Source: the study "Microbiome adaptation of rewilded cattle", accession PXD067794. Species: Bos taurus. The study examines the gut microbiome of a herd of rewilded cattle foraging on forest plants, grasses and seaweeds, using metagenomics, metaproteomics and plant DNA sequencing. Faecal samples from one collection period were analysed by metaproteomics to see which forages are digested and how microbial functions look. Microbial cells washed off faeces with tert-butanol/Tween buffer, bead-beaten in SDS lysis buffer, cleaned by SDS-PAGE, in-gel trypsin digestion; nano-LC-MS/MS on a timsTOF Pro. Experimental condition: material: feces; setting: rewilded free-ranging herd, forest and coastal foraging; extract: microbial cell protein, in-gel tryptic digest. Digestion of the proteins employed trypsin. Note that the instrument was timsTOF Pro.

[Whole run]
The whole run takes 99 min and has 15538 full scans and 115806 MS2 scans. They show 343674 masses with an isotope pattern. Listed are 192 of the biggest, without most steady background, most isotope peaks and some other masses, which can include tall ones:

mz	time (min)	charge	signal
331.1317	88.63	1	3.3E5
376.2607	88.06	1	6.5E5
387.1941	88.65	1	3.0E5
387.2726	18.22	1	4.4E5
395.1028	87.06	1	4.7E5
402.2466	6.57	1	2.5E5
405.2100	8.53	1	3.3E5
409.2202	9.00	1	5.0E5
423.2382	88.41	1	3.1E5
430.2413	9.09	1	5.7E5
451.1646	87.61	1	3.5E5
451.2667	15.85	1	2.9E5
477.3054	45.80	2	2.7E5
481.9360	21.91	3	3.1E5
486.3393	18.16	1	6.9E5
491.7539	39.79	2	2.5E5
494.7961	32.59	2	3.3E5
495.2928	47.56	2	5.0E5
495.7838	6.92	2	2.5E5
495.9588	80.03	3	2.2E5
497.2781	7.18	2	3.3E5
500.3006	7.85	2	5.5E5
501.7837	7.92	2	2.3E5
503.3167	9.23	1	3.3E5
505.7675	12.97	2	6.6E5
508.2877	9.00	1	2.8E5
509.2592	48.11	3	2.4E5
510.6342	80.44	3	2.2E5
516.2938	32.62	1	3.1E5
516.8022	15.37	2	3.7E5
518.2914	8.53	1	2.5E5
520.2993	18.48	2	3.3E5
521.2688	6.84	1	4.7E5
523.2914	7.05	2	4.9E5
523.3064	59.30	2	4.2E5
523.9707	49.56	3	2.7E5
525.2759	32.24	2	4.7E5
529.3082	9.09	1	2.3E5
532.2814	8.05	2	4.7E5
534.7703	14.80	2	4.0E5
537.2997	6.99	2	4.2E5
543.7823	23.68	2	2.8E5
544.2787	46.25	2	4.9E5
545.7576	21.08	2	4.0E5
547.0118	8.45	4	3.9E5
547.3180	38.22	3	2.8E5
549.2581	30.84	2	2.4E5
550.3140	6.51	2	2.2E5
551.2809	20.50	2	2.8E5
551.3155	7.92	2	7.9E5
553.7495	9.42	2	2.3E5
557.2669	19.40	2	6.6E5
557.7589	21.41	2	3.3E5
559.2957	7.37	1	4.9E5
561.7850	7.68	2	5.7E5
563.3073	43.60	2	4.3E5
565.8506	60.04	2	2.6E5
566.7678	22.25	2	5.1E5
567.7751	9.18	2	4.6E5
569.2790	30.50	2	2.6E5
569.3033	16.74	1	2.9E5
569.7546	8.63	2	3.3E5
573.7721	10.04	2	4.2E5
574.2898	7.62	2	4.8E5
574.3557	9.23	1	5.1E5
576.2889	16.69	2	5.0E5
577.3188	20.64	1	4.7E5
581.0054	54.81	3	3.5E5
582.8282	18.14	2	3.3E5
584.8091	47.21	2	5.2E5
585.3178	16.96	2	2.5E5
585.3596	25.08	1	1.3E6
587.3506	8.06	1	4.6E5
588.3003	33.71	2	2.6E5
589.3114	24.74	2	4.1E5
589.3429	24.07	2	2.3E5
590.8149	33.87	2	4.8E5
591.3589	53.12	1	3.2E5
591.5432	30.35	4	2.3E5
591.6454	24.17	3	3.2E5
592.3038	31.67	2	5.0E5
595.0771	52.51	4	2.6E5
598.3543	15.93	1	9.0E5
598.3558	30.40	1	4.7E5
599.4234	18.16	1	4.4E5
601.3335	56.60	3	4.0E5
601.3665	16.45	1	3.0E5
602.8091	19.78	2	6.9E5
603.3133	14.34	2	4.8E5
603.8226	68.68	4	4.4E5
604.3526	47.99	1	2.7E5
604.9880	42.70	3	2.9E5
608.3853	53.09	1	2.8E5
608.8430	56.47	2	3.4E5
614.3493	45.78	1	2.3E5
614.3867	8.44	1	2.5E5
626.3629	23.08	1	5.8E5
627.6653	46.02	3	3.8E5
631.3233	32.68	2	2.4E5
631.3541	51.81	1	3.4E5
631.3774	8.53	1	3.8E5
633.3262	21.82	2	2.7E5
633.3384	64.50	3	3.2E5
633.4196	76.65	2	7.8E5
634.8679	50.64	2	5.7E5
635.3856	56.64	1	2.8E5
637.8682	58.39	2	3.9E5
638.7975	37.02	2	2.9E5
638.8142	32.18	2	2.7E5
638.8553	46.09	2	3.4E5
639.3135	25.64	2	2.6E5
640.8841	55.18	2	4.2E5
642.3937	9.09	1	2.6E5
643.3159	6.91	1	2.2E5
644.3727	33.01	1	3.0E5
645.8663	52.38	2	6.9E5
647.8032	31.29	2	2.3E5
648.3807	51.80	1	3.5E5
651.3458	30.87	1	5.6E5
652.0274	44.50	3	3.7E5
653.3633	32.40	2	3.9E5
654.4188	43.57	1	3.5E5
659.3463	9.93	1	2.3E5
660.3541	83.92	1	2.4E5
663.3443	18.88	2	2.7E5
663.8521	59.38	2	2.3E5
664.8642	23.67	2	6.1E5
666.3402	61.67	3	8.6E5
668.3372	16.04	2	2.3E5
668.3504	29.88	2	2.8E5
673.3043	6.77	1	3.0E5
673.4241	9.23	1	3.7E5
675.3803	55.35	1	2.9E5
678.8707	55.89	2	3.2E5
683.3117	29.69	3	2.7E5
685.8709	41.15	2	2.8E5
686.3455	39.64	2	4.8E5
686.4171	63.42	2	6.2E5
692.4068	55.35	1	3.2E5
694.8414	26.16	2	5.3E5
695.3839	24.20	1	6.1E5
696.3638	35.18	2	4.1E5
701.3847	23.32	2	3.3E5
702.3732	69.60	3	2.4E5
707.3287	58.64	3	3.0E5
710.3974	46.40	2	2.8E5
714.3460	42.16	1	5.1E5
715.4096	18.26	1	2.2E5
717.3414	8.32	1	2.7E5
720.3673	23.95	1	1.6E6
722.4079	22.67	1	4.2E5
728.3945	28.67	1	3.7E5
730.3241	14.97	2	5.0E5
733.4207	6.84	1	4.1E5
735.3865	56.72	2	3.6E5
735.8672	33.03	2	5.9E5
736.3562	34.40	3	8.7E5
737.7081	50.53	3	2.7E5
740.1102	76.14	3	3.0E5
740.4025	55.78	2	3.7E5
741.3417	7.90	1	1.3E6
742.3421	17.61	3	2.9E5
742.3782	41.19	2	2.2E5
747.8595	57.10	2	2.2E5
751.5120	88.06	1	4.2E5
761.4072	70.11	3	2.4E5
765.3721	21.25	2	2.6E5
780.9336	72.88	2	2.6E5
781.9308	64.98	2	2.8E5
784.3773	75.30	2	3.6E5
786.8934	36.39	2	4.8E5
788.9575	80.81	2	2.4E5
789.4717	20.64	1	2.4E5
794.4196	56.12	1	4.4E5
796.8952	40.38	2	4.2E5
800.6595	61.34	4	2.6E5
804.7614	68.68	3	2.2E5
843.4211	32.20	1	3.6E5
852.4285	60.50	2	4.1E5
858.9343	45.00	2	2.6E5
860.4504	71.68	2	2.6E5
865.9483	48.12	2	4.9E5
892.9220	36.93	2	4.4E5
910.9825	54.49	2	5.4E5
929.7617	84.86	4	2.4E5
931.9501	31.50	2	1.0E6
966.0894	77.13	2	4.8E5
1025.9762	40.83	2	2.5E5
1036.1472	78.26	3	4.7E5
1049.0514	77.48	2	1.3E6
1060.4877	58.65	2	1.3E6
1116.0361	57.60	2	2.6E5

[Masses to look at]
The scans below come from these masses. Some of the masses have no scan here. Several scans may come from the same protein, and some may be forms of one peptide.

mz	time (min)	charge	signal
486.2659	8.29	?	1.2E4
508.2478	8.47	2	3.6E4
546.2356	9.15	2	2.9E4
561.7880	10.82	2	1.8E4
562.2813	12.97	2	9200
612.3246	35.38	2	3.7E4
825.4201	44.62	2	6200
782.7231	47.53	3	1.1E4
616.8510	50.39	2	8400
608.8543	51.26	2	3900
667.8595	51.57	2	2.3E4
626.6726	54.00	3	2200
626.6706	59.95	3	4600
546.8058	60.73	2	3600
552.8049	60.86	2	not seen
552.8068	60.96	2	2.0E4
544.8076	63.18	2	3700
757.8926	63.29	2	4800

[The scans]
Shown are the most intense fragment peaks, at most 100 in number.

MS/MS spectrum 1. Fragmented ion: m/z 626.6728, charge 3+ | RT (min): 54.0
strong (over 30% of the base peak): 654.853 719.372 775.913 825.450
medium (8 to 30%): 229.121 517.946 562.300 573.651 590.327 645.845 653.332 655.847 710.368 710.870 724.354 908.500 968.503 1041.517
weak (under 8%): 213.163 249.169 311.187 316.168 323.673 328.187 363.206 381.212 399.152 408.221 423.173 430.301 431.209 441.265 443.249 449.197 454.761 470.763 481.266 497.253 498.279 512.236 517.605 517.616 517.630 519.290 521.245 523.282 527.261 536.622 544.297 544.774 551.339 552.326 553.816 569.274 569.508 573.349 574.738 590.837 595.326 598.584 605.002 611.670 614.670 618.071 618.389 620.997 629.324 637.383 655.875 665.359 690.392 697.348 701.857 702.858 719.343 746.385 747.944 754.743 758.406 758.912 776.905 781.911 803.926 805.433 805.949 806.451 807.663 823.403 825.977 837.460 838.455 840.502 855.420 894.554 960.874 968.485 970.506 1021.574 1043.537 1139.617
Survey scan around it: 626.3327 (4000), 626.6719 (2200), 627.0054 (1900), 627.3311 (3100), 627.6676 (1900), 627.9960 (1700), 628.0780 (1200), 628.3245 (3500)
Possible identities:
1. EVVLEEGTIAFKNW(+15.99)VK | leaning, 70%
Protein: Platelet glycoprotein 4 (CD36, P26201), if the peptide is right
Assignments:
719.372 y12²⁺
775.913 y13²⁺
825.450 y14²⁺
654.853 y11²⁺
710.870 y12-H2O²⁺ isotope
710.368 y12-H2O²⁺
645.845 y11-H2O²⁺
229.121 b2
908.500 y7
590.327 y10²⁺
562.300 y4
690.392 y5
328.187 b3
1021.574 y8
441.265 b4
970.506 b9
620.997 prec-NH3³⁺
837.460 y6

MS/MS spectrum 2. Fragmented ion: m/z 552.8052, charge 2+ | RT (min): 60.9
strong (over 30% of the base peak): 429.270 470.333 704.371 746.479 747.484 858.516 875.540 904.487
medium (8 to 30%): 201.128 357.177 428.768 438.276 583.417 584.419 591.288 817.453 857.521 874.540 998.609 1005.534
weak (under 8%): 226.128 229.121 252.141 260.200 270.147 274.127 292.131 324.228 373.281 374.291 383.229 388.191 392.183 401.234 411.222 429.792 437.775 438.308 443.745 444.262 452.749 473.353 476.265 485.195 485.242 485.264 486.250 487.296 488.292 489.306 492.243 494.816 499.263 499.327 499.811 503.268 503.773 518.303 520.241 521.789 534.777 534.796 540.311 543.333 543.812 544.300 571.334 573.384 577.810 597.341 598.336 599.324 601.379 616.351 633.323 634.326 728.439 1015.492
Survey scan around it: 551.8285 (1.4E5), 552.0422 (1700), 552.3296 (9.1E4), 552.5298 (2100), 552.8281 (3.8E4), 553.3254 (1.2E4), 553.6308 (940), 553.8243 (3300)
Possible identities:
1. VTSILDW(+15.99)VR | leaning, 70%
Protein: Haptoglobin (HP, Q2TBU0), if the peptide is right
Assignments:
904.487 y7
704.371 y5
591.288 y4
1005.534 y8
817.453 y6
270.147 b3-H2O
383.229 b4-H2O
476.265 y3
443.745 y7-H2O²⁺
401.234 b4
452.749 y7²⁺
503.268 y8²⁺

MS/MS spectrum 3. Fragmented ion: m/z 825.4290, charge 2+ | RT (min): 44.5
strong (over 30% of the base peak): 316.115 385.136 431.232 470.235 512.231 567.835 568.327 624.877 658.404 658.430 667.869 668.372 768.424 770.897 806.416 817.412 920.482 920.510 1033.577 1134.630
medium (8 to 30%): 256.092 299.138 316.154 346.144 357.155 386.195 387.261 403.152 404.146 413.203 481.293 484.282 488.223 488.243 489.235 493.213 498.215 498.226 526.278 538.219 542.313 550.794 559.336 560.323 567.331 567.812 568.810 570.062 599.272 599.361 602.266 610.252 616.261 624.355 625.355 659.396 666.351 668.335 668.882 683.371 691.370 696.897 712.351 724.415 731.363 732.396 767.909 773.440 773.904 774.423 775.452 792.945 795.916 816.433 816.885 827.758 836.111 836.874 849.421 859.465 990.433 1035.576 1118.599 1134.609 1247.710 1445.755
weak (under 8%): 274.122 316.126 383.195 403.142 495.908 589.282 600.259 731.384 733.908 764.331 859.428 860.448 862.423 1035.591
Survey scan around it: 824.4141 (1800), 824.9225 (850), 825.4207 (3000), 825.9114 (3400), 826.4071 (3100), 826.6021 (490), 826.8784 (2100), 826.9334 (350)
Possible identities:
1. DAESITLFDVQQKR | confident, 99%
Protein: Coatomer subunit alpha (COPA, Q27954)
Assignments:
385.136 b4-H2O
920.482 y7
658.404 y5
668.372 y11²⁺ isotope
667.869 y11²⁺
1134.630 y9
1033.577 y8
316.115 b3
498.215 b5-H2O
559.336 y4
773.440 y6
712.351 b7-H2O
599.272 b6-H2O
624.355 y10²⁺
1247.710 y10
542.313 y4-NH3
732.396 y12²⁺
767.909 y13²⁺
1445.755 y12-H2O
567.812 y9²⁺
816.433 prec-H2O²⁺
859.428 b8-H2O
403.142 b4

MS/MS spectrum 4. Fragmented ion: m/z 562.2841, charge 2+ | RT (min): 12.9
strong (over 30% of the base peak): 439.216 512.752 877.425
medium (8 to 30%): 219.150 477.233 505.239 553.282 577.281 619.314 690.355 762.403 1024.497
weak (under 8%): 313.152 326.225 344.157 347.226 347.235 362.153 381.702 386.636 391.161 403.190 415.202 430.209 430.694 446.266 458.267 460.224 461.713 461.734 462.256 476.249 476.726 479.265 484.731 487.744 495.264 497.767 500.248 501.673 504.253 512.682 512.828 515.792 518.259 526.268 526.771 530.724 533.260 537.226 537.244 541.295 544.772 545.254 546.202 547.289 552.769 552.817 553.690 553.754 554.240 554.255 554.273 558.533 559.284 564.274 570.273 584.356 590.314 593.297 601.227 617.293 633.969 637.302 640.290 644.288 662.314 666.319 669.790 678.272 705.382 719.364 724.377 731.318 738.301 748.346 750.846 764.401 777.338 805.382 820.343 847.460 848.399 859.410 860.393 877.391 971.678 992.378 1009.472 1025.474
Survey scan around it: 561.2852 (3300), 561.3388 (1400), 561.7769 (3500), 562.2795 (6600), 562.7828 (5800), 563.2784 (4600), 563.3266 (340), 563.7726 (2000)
Possible identities:
1. VFN(+0.98)GKDDISK | confident, 99%
Protein: Platelet glycoprotein 4 (CD36, P26201)
Assignments:
877.425 y8
512.752 y9²⁺
439.216 y8²⁺
762.403 y7
1024.497 y9
553.282 prec-H2O²⁺
219.150 a2
577.281 y5
859.410 y8-H2O
381.702 y7²⁺
777.338 b7
547.289 b5
462.256 y4
860.393 y8-NH3
430.209 y8-H2O²⁺
347.226 y3
705.382 y6
344.157 b3-H2O
662.314 b6

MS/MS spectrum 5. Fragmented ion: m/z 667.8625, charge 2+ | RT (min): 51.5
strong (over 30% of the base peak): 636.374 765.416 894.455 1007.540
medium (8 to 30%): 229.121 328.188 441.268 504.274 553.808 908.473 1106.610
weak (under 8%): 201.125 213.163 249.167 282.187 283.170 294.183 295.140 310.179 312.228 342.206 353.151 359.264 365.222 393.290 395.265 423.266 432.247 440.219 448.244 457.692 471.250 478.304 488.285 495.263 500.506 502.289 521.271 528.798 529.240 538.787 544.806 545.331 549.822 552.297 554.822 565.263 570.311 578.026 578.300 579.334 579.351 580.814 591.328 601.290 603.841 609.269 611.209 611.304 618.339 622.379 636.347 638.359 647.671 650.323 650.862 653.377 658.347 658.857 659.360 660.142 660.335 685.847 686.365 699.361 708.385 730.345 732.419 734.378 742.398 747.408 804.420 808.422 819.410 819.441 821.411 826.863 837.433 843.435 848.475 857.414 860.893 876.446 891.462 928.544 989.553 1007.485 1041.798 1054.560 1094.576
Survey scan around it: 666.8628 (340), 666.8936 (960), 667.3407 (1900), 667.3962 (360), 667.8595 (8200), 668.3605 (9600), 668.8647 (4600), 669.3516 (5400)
Possible identities:
1. EVVLEEGTIAFK | confident, 99%
Protein: Platelet glycoprotein 4 (CD36, P26201)
Assignments:
894.455 y8
1007.540 y9
765.416 y7
636.374 y6
1106.610 y10
553.808 y10²⁺
328.188 b3
504.274 y9²⁺
229.121 b2
441.268 b4
310.179 b3-H2O
365.222 y3
876.446 y8-H2O
579.351 y5
294.183 y2
552.297 b5-H2O
570.311 b5
659.360 prec-NH3²⁺
495.263 y9-H2O²⁺
658.857 prec-H2O²⁺
747.408 y7-H2O
423.266 b4-H2O
857.414 b8
201.125 a2
544.806 y10-H2O²⁺
699.361 b6
478.304 y4
312.228 internal-VVL

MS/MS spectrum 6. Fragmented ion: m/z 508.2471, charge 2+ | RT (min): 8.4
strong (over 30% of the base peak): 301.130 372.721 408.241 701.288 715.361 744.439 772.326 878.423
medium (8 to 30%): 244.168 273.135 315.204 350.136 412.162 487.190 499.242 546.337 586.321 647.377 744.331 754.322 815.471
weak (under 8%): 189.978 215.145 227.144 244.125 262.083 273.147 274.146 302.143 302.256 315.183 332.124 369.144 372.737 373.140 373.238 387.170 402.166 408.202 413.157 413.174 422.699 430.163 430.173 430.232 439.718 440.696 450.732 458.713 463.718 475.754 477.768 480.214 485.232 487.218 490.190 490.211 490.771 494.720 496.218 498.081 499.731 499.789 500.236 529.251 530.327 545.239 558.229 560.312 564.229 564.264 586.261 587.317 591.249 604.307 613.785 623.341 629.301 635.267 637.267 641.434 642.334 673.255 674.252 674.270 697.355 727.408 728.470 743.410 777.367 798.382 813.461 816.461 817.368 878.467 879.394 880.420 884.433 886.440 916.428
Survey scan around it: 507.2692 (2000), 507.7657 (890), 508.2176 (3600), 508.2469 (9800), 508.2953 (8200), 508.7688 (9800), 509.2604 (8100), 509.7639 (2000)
Possible identities:
1. HYEGVDAPK | confident, 99%
Protein: Haptoglobin (HP, Q2TBU0)
Assignments:
878.423 y8
715.361 y7
772.326 b7
701.288 b6
301.130 b2
315.204 y3
499.242 prec-H2O²⁺
244.168 y2
586.321 y6
744.331 a7
412.162 b3-H2O
350.136 internal-YEG
273.135 a2
487.190 b4
754.322 b7-H2O
586.261 b5
697.355 y7-H2O
430.173 b3
499.731 prec-NH3²⁺
439.718 y8²⁺
332.124 internal-YEG-H2O
430.232 y4

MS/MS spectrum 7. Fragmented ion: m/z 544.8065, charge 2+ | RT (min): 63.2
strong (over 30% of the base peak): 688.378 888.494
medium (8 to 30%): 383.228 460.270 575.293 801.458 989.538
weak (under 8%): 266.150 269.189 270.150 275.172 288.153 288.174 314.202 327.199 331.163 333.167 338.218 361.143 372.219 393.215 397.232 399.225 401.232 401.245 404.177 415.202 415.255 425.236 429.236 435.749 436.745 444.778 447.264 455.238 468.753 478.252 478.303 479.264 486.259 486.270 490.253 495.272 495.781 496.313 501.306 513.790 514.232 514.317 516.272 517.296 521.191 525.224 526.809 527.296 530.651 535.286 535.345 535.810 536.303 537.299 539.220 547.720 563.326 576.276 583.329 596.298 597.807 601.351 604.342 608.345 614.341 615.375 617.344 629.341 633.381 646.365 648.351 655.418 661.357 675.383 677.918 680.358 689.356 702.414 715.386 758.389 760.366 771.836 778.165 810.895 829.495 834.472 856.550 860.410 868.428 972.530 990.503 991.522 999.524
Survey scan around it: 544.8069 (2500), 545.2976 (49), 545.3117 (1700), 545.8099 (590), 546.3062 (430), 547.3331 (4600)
Possible identities:
1. VTSILDWVR | confident, 99%
Protein: Haptoglobin (HP, Q2TBU0)
Assignments:
888.494 y7
688.378 y5
460.270 y3
575.293 y4
989.538 y8
801.458 y6
383.228 b4-H2O
435.749 y7-H2O²⁺
536.303 prec-NH3²⁺
535.810 prec-H2O²⁺
495.272 y8²⁺
270.150 b3-H2O
288.153 b3
486.270 y8-H2O²⁺
514.317 b5
401.232 y6²⁺
415.255 internal-TSIL
601.351 a6
401.245 b4
629.341 b6
496.313 b5-H2O
972.530 y8-NH3

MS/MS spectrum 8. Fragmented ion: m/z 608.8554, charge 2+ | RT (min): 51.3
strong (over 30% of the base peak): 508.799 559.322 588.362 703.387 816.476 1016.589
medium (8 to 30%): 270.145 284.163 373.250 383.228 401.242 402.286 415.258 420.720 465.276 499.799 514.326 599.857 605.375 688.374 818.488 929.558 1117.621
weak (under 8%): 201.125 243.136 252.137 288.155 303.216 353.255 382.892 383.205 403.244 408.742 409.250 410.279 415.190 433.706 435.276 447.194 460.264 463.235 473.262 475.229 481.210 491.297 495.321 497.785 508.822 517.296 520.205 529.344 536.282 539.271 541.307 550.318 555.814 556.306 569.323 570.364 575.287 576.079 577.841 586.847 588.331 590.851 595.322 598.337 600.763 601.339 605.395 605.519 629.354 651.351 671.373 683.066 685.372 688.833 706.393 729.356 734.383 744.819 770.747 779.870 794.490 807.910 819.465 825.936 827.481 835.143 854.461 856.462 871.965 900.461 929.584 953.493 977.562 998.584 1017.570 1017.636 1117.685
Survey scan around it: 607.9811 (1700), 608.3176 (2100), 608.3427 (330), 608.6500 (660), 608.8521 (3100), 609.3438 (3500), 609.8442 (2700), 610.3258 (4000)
Relative to scan 7, this peptide measures about 128.10 Da heavier. Recurring here: that scan's b3, b4, b5 and b6. Moved by the same mass, divided by the ion's charge: that scan's y3 to 588.362 (y4 here), y4 to 703.387 (y5 here), y5 to 816.476 (y6 here), y6 to 929.558 (y7 here), y6²⁺ to 465.276 (y7²⁺ here).
Possible identities:
1. VTSILDWVRK | confident, 99%
Protein: Haptoglobin (HP, Q2TBU0)
Assignments:
816.476 y6
559.322 y9²⁺
703.387 y5
508.799 y8²⁺
1016.589 y8
588.362 y4
599.857 prec-H2O²⁺
929.558 y7
270.145 b3-H2O
401.242 b4
499.799 y8-H2O²⁺
1117.621 y9
415.258 internal-TSIL
465.276 y7²⁺
514.326 b5
383.228 b4-H2O
402.286 y3
303.216 y2
201.125 b2
408.742 y6²⁺
550.318 y9-H2O²⁺
685.372 y5-H2O
288.155 b3
629.354 b6
998.584 y8-H2O

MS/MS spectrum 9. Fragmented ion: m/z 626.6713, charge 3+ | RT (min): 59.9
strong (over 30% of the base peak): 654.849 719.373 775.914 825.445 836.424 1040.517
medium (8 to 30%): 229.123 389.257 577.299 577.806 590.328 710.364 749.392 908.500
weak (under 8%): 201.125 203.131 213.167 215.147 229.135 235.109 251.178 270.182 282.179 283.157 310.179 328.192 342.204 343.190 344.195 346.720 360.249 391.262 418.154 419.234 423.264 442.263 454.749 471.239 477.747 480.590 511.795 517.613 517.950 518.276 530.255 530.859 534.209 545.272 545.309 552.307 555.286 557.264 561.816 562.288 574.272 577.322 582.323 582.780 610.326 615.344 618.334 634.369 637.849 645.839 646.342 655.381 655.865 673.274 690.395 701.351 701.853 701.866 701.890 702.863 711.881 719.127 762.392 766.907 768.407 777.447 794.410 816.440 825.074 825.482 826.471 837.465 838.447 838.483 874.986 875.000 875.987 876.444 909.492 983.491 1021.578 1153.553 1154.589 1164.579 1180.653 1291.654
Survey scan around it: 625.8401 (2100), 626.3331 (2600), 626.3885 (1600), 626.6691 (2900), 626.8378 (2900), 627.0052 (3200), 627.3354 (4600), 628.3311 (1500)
Against scan 5, this peptide measures about 543.28 Da heavier. Recurring here: scan 5's b2 and b3. Moved by the same mass, divided by the ion's charge: scan 5's y2 to 837.465 (y6 here), y3 to 908.500 (y7 here), y4 to 1021.578 (y8 here), y9²⁺ to 775.914 (y13²⁺ here), y10²⁺ to 825.445 (y14²⁺ here).
Possible identities:
1. EVVLEEGTIAFKNW(+15.99)VK | leaning, 70%
Protein: Platelet glycoprotein 4 (CD36, P26201), if the peptide is right
Assignments:
775.914 y13²⁺
719.373 y12²⁺
825.445 y14²⁺
654.849 y11²⁺
590.328 y10²⁺
908.500 y7
229.123 b2
710.364 y12-H2O²⁺
328.192 b3
517.950 y13³⁺ isotope
837.465 y6
766.907 y13-H2O²⁺
646.342 y11-NH3²⁺
517.613 y13³⁺
816.440 y14-H2O²⁺
310.179 b3-H2O
552.307 b5-H2O
423.264 b4-H2O
690.395 y5
1021.578 y8
645.839 y11-H2O²⁺
342.204 internal-VLE
201.125 a2
562.288 y4
454.749 y7²⁺
874.986 y15²⁺
1291.654 y11-NH3
419.234 y6²⁺
561.816 y9²⁺
545.272 y4-NH3

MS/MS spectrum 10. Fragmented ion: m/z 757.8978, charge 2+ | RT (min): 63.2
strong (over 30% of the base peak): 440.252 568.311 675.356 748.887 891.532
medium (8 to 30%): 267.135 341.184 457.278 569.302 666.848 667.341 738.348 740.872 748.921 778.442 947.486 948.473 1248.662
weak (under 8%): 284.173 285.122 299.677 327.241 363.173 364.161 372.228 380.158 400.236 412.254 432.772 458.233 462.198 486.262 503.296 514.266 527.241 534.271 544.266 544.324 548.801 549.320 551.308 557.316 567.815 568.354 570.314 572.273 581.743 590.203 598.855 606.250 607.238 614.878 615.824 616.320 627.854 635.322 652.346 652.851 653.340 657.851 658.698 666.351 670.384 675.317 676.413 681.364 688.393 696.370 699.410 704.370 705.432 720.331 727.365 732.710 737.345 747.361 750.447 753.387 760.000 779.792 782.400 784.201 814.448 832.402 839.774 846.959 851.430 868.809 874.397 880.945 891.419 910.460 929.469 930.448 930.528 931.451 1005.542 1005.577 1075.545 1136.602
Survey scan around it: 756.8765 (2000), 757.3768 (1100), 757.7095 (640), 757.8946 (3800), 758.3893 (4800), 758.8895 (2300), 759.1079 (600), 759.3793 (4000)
Possible identities:
1. SPVGVQPILNENTF | confident, 99%
Protein: Haptoglobin (HP, Q2TBU0)
Assignments:
748.887 prec-H2O²⁺
568.311 b6
440.252 b5
891.532 b9
778.442 b8
947.486 y8
267.135 y2
341.184 b4
1248.662 b12
412.254 a5
1005.577 b10
607.238 y5-NH3
737.345 y6
1075.545 y9
929.469 y8-H2O
606.250 y5-H2O

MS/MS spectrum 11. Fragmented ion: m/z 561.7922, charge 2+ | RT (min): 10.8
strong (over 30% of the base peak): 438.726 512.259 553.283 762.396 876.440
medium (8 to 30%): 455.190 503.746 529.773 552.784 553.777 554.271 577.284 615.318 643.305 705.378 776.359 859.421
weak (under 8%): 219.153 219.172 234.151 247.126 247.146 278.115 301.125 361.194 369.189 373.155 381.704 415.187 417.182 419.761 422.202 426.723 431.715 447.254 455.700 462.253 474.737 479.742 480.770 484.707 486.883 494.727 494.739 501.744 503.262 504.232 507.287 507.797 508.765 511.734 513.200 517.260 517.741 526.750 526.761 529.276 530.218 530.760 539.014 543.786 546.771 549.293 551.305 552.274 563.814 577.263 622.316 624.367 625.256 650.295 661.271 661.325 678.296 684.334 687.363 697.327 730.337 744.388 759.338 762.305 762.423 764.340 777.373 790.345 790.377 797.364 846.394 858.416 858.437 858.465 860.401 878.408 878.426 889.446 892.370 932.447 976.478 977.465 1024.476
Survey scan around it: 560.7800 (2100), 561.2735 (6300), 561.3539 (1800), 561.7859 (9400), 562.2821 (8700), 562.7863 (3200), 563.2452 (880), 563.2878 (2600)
Compared with scan 4, the neutral mass is about 0.98 Da lighter. The peaks in common include that scan's y4, y5, y6, y7 and y7²⁺. Shifted by that mass, divided by the ion's charge: that scan's b6 to 661.325, b7 to 776.359, y8 to 876.440, y8²⁺ to 438.726, y9²⁺ to 512.259.
Possible identities:
1. VFNGKDDISK | confident, 99%
Protein: Platelet glycoprotein 4 (CD36, P26201)
Assignments:
876.440 y8
512.259 y9²⁺
438.726 y8²⁺
553.283 prec-NH3²⁺
762.396 y7
577.284 y5
552.784 prec-H2O²⁺
503.746 y9-NH3²⁺
776.359 b7
859.421 y8-NH3
705.378 y6
361.194 b3
219.153 a2
889.446 b8
529.276 b5-NH3
462.253 y4
759.338 b7-NH3
661.325 b6
247.146 b2
976.478 b9
503.262 y9-H2O²⁺
381.704 y7²⁺
479.742 b9-H2O²⁺
744.388 y7-H2O
858.437 y8-H2O
687.363 y6-H2O

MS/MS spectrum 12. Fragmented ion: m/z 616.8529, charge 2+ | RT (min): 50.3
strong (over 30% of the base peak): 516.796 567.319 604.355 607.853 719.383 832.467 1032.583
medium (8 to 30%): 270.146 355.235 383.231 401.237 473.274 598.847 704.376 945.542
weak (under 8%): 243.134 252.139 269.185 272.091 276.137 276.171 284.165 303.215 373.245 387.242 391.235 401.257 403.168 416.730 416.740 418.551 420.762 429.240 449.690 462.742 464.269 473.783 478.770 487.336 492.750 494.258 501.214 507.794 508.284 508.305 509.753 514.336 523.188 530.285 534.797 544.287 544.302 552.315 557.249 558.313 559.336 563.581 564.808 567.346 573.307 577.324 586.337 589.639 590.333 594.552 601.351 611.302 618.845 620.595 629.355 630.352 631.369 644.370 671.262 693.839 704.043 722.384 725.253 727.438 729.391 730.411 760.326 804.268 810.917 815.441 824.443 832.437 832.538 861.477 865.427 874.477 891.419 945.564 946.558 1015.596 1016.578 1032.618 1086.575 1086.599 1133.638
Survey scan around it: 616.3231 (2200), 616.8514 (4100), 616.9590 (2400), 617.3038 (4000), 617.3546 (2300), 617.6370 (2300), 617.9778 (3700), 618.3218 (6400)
Relative to scan 8, the neutral mass is about 15.99 Da heavier. Recurring here: that scan's b4, b6 and y2. Shifted by that mass, divided by the ion's charge: that scan's y4 to 604.355, y5 to 719.383, y6 to 832.467, y6²⁺ to 416.740, y7 to 945.542.
Possible identities:
1. VTSILDW(+15.99)VRK | leaning, 75%
Protein: Haptoglobin (HP, Q2TBU0), if the peptide is right
Assignments:
719.383 y5
832.467 y6
567.319 y9²⁺
516.796 y8²⁺
1032.583 y8
607.853 prec-H2O²⁺
604.355 y4
270.146 b3-H2O
401.237 b4
383.231 b4-H2O
473.274 y7²⁺
945.542 y7
373.245 a4
464.269 y7-H2O²⁺
507.794 y8-H2O²⁺
558.313 y9-H2O²⁺
303.215 y2
1133.638 y9
534.797 b9-H2O²⁺
416.740 y6²⁺
508.284 y8-NH3²⁺
601.351 a6
629.355 b6
1086.599 b9
815.441 y6-NH3

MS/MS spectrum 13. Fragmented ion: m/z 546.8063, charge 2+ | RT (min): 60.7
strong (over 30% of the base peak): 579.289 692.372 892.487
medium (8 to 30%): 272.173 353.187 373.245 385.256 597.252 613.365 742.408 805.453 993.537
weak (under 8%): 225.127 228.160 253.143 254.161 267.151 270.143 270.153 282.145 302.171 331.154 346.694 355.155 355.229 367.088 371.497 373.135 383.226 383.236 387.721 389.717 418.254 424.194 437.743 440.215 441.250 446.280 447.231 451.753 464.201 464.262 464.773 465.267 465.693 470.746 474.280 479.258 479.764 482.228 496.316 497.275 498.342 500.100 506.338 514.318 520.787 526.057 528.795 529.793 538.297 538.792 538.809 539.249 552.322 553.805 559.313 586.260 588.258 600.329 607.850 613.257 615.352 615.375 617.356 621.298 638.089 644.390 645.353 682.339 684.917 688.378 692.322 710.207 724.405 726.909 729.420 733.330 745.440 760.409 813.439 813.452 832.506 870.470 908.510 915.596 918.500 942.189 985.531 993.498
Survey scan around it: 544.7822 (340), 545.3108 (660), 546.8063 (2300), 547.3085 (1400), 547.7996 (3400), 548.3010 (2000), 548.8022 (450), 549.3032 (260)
Against scan 7, this peptide measures about 4.00 Da heavier. Recurring here: scan 7's b5. Moved by the same mass: that scan's y3 to 464.262, y4 to 579.289, y5 to 692.372, y6 to 805.453, y7 to 892.487.
Possible identities:
1. VTSILDW(+3.99)VR | fairly confident, 85%
Protein: Haptoglobin (HP, Q2TBU0)
Assignments:
692.372 y5
892.487 y7
579.289 y4
805.453 y6
993.537 y8
437.743 y7-H2O²⁺
270.143 b3-H2O
346.694 y5²⁺
496.316 b5-H2O
497.275 y8²⁺
538.297 prec-NH3²⁺
302.171 internal-TSI
447.231 y3-NH3
464.262 y3
383.226 b4-H2O
514.318 b5
918.500 b8

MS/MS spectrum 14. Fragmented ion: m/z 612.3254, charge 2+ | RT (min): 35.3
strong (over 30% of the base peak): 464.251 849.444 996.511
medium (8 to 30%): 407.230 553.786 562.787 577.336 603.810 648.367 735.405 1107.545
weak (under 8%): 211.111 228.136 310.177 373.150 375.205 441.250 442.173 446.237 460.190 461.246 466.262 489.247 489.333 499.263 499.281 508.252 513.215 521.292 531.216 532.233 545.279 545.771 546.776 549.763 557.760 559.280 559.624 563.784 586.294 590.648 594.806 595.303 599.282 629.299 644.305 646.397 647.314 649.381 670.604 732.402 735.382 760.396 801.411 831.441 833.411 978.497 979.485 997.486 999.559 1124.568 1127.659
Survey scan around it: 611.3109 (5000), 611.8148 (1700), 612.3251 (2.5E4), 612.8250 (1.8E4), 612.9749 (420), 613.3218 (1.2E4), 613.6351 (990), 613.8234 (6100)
Possible identities:
1. QVGVTQFGPYK | doubtful, 20%
2. VQGVTQFGPYK | doubtful, 10%
Two adjacent residues could be the other way round.
Protein: Coatomer subunit alpha (COPA, Q27954), if the peptide is right
Assignments, assuming the first:
996.511 y9
464.251 y4
603.810 prec-NH3²⁺
407.230 y3
979.485 y9-NH3
211.111 b2-NH3
228.136 b2
310.177 y2
978.497 y9-H2O
461.246 y8-H2O²⁺
760.396 b7
446.237 y4-H2O
732.402 a7

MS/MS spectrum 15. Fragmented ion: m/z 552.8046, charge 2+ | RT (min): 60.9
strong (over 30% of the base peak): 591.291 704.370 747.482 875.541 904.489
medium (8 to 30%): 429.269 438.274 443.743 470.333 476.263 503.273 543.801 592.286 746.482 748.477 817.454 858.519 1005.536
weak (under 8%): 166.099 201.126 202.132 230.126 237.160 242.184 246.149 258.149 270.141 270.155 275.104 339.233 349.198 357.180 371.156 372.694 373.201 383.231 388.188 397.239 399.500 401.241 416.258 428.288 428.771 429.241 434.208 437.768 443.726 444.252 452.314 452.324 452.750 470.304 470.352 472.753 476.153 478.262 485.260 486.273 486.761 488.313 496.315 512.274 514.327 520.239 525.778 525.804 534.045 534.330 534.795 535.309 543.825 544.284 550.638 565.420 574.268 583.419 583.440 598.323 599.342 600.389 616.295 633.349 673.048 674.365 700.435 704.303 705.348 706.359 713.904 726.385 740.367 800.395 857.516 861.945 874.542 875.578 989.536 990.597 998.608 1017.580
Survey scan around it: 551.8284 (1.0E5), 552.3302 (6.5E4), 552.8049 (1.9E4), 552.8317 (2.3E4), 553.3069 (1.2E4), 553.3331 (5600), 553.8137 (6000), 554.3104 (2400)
Against scan 7, the neutral mass is about 16.00 Da heavier. Shared peaks include scan 7's b4 and b5. Moved by the same mass: that scan's y3 to 476.263, y4 to 591.291, y5 to 704.370, y6 to 817.454, y7 to 904.489.
Possible identities:
1. VTSILDW(+15.99)VR | leaning, 70%
Protein: Haptoglobin (HP, Q2TBU0), if the peptide is right
Assignments:
904.489 y7
704.370 y5
591.291 y4
1005.536 y8
817.454 y6
443.743 y7-H2O²⁺
503.273 y8²⁺
543.801 prec-H2O²⁺
476.263 y3
270.141 b3-H2O
383.231 b4-H2O
201.126 b2
514.327 b5
401.241 b4
574.268 y4-NH3
452.750 y7²⁺
496.315 b5-H2O

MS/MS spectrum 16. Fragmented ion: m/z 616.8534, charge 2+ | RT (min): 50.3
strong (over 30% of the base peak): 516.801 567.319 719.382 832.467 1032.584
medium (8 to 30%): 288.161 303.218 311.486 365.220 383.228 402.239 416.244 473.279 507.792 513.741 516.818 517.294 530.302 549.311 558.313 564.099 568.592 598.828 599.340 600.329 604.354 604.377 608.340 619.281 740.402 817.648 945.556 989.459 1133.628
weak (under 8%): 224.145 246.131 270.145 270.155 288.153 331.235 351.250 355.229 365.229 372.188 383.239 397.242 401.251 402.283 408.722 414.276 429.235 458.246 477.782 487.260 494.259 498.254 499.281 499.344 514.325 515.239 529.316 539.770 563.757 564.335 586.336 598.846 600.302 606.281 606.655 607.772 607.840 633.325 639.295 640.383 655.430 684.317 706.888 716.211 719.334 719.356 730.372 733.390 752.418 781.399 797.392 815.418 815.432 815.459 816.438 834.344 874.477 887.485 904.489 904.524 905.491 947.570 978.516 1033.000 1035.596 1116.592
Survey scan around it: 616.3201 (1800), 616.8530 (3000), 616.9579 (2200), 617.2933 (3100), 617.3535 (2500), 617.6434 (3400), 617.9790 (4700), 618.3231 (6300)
Compared with scan 8, this peptide measures about 16.00 Da heavier. Shared peaks include scan 8's b3, b5, y2 and y3. Shifted by that mass, divided by the ion's charge: that scan's y4 to 604.354, y5 to 719.382, y6 to 832.467, y7 to 945.556, y7²⁺ to 473.279.
Possible identities:
1. VTSILDW(+15.99)VRK | fairly confident, 90%
Protein: Haptoglobin (HP, Q2TBU0)
Assignments:
832.467 y6
567.319 y9²⁺
719.382 y5
1032.584 y8
516.801 y8²⁺
383.228 b4-H2O
608.340 prec-NH3²⁺
1133.628 y9
945.556 y7
473.279 y7²⁺
604.354 y4
558.313 y9-H2O²⁺
507.792 y8-H2O²⁺
303.218 y2
270.145 b3-H2O
402.283 y3
815.432 y6-NH3
429.235 internal-SILD
288.153 b3
514.325 b5
607.840 prec-H2O²⁺
1116.592 y9-NH3

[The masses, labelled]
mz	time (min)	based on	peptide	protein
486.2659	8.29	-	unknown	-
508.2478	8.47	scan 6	HYEGVDAPK	HP
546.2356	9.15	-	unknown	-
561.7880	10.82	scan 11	VFNGKDDISK	CD36
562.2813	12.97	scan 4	VFN(+0.98)GKDDISK	CD36
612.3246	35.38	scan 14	QVGVTQFGPYK (only a guess)	COPA, if the peptide is right
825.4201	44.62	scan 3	DAESITLFDVQQKR	COPA
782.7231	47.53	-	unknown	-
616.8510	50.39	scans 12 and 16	VTSILDW(+15.99)VRK	HP
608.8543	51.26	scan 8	VTSILDWVRK	HP
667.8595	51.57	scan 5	EVVLEEGTIAFK	CD36
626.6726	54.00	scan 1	EVVLEEGTIAFKNW(+15.99)VK (uncertain)	CD36, if the peptide is right
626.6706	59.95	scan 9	EVVLEEGTIAFKNW(+15.99)VK (uncertain)	CD36, if the peptide is right
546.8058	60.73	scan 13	VTSILDW(+3.99)VR	HP
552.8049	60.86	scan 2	VTSILDW(+15.99)VR (uncertain)	HP, if the peptide is right
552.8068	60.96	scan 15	VTSILDW(+15.99)VR (uncertain)	HP, if the peptide is right
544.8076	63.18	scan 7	VTSILDWVR	HP
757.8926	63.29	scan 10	SPVGVQPILNENTF	HP

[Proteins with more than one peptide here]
- Scans 4, 5 and 11: 2 peptides of Platelet glycoprotein 4 (CD36, P26201). These scans cover residues 41-52 and 214-223 of its 472 residues. Scans 1 and 9 may belong here too.
- Scans 6, 7, 8, 10, 13 and 16: 4 peptides of Haptoglobin (HP, Q2TBU0). These scans cover residues 307-315, 321-334 and 387-396 of its 401 residues. Scans 2, 12 and 15 may belong here too.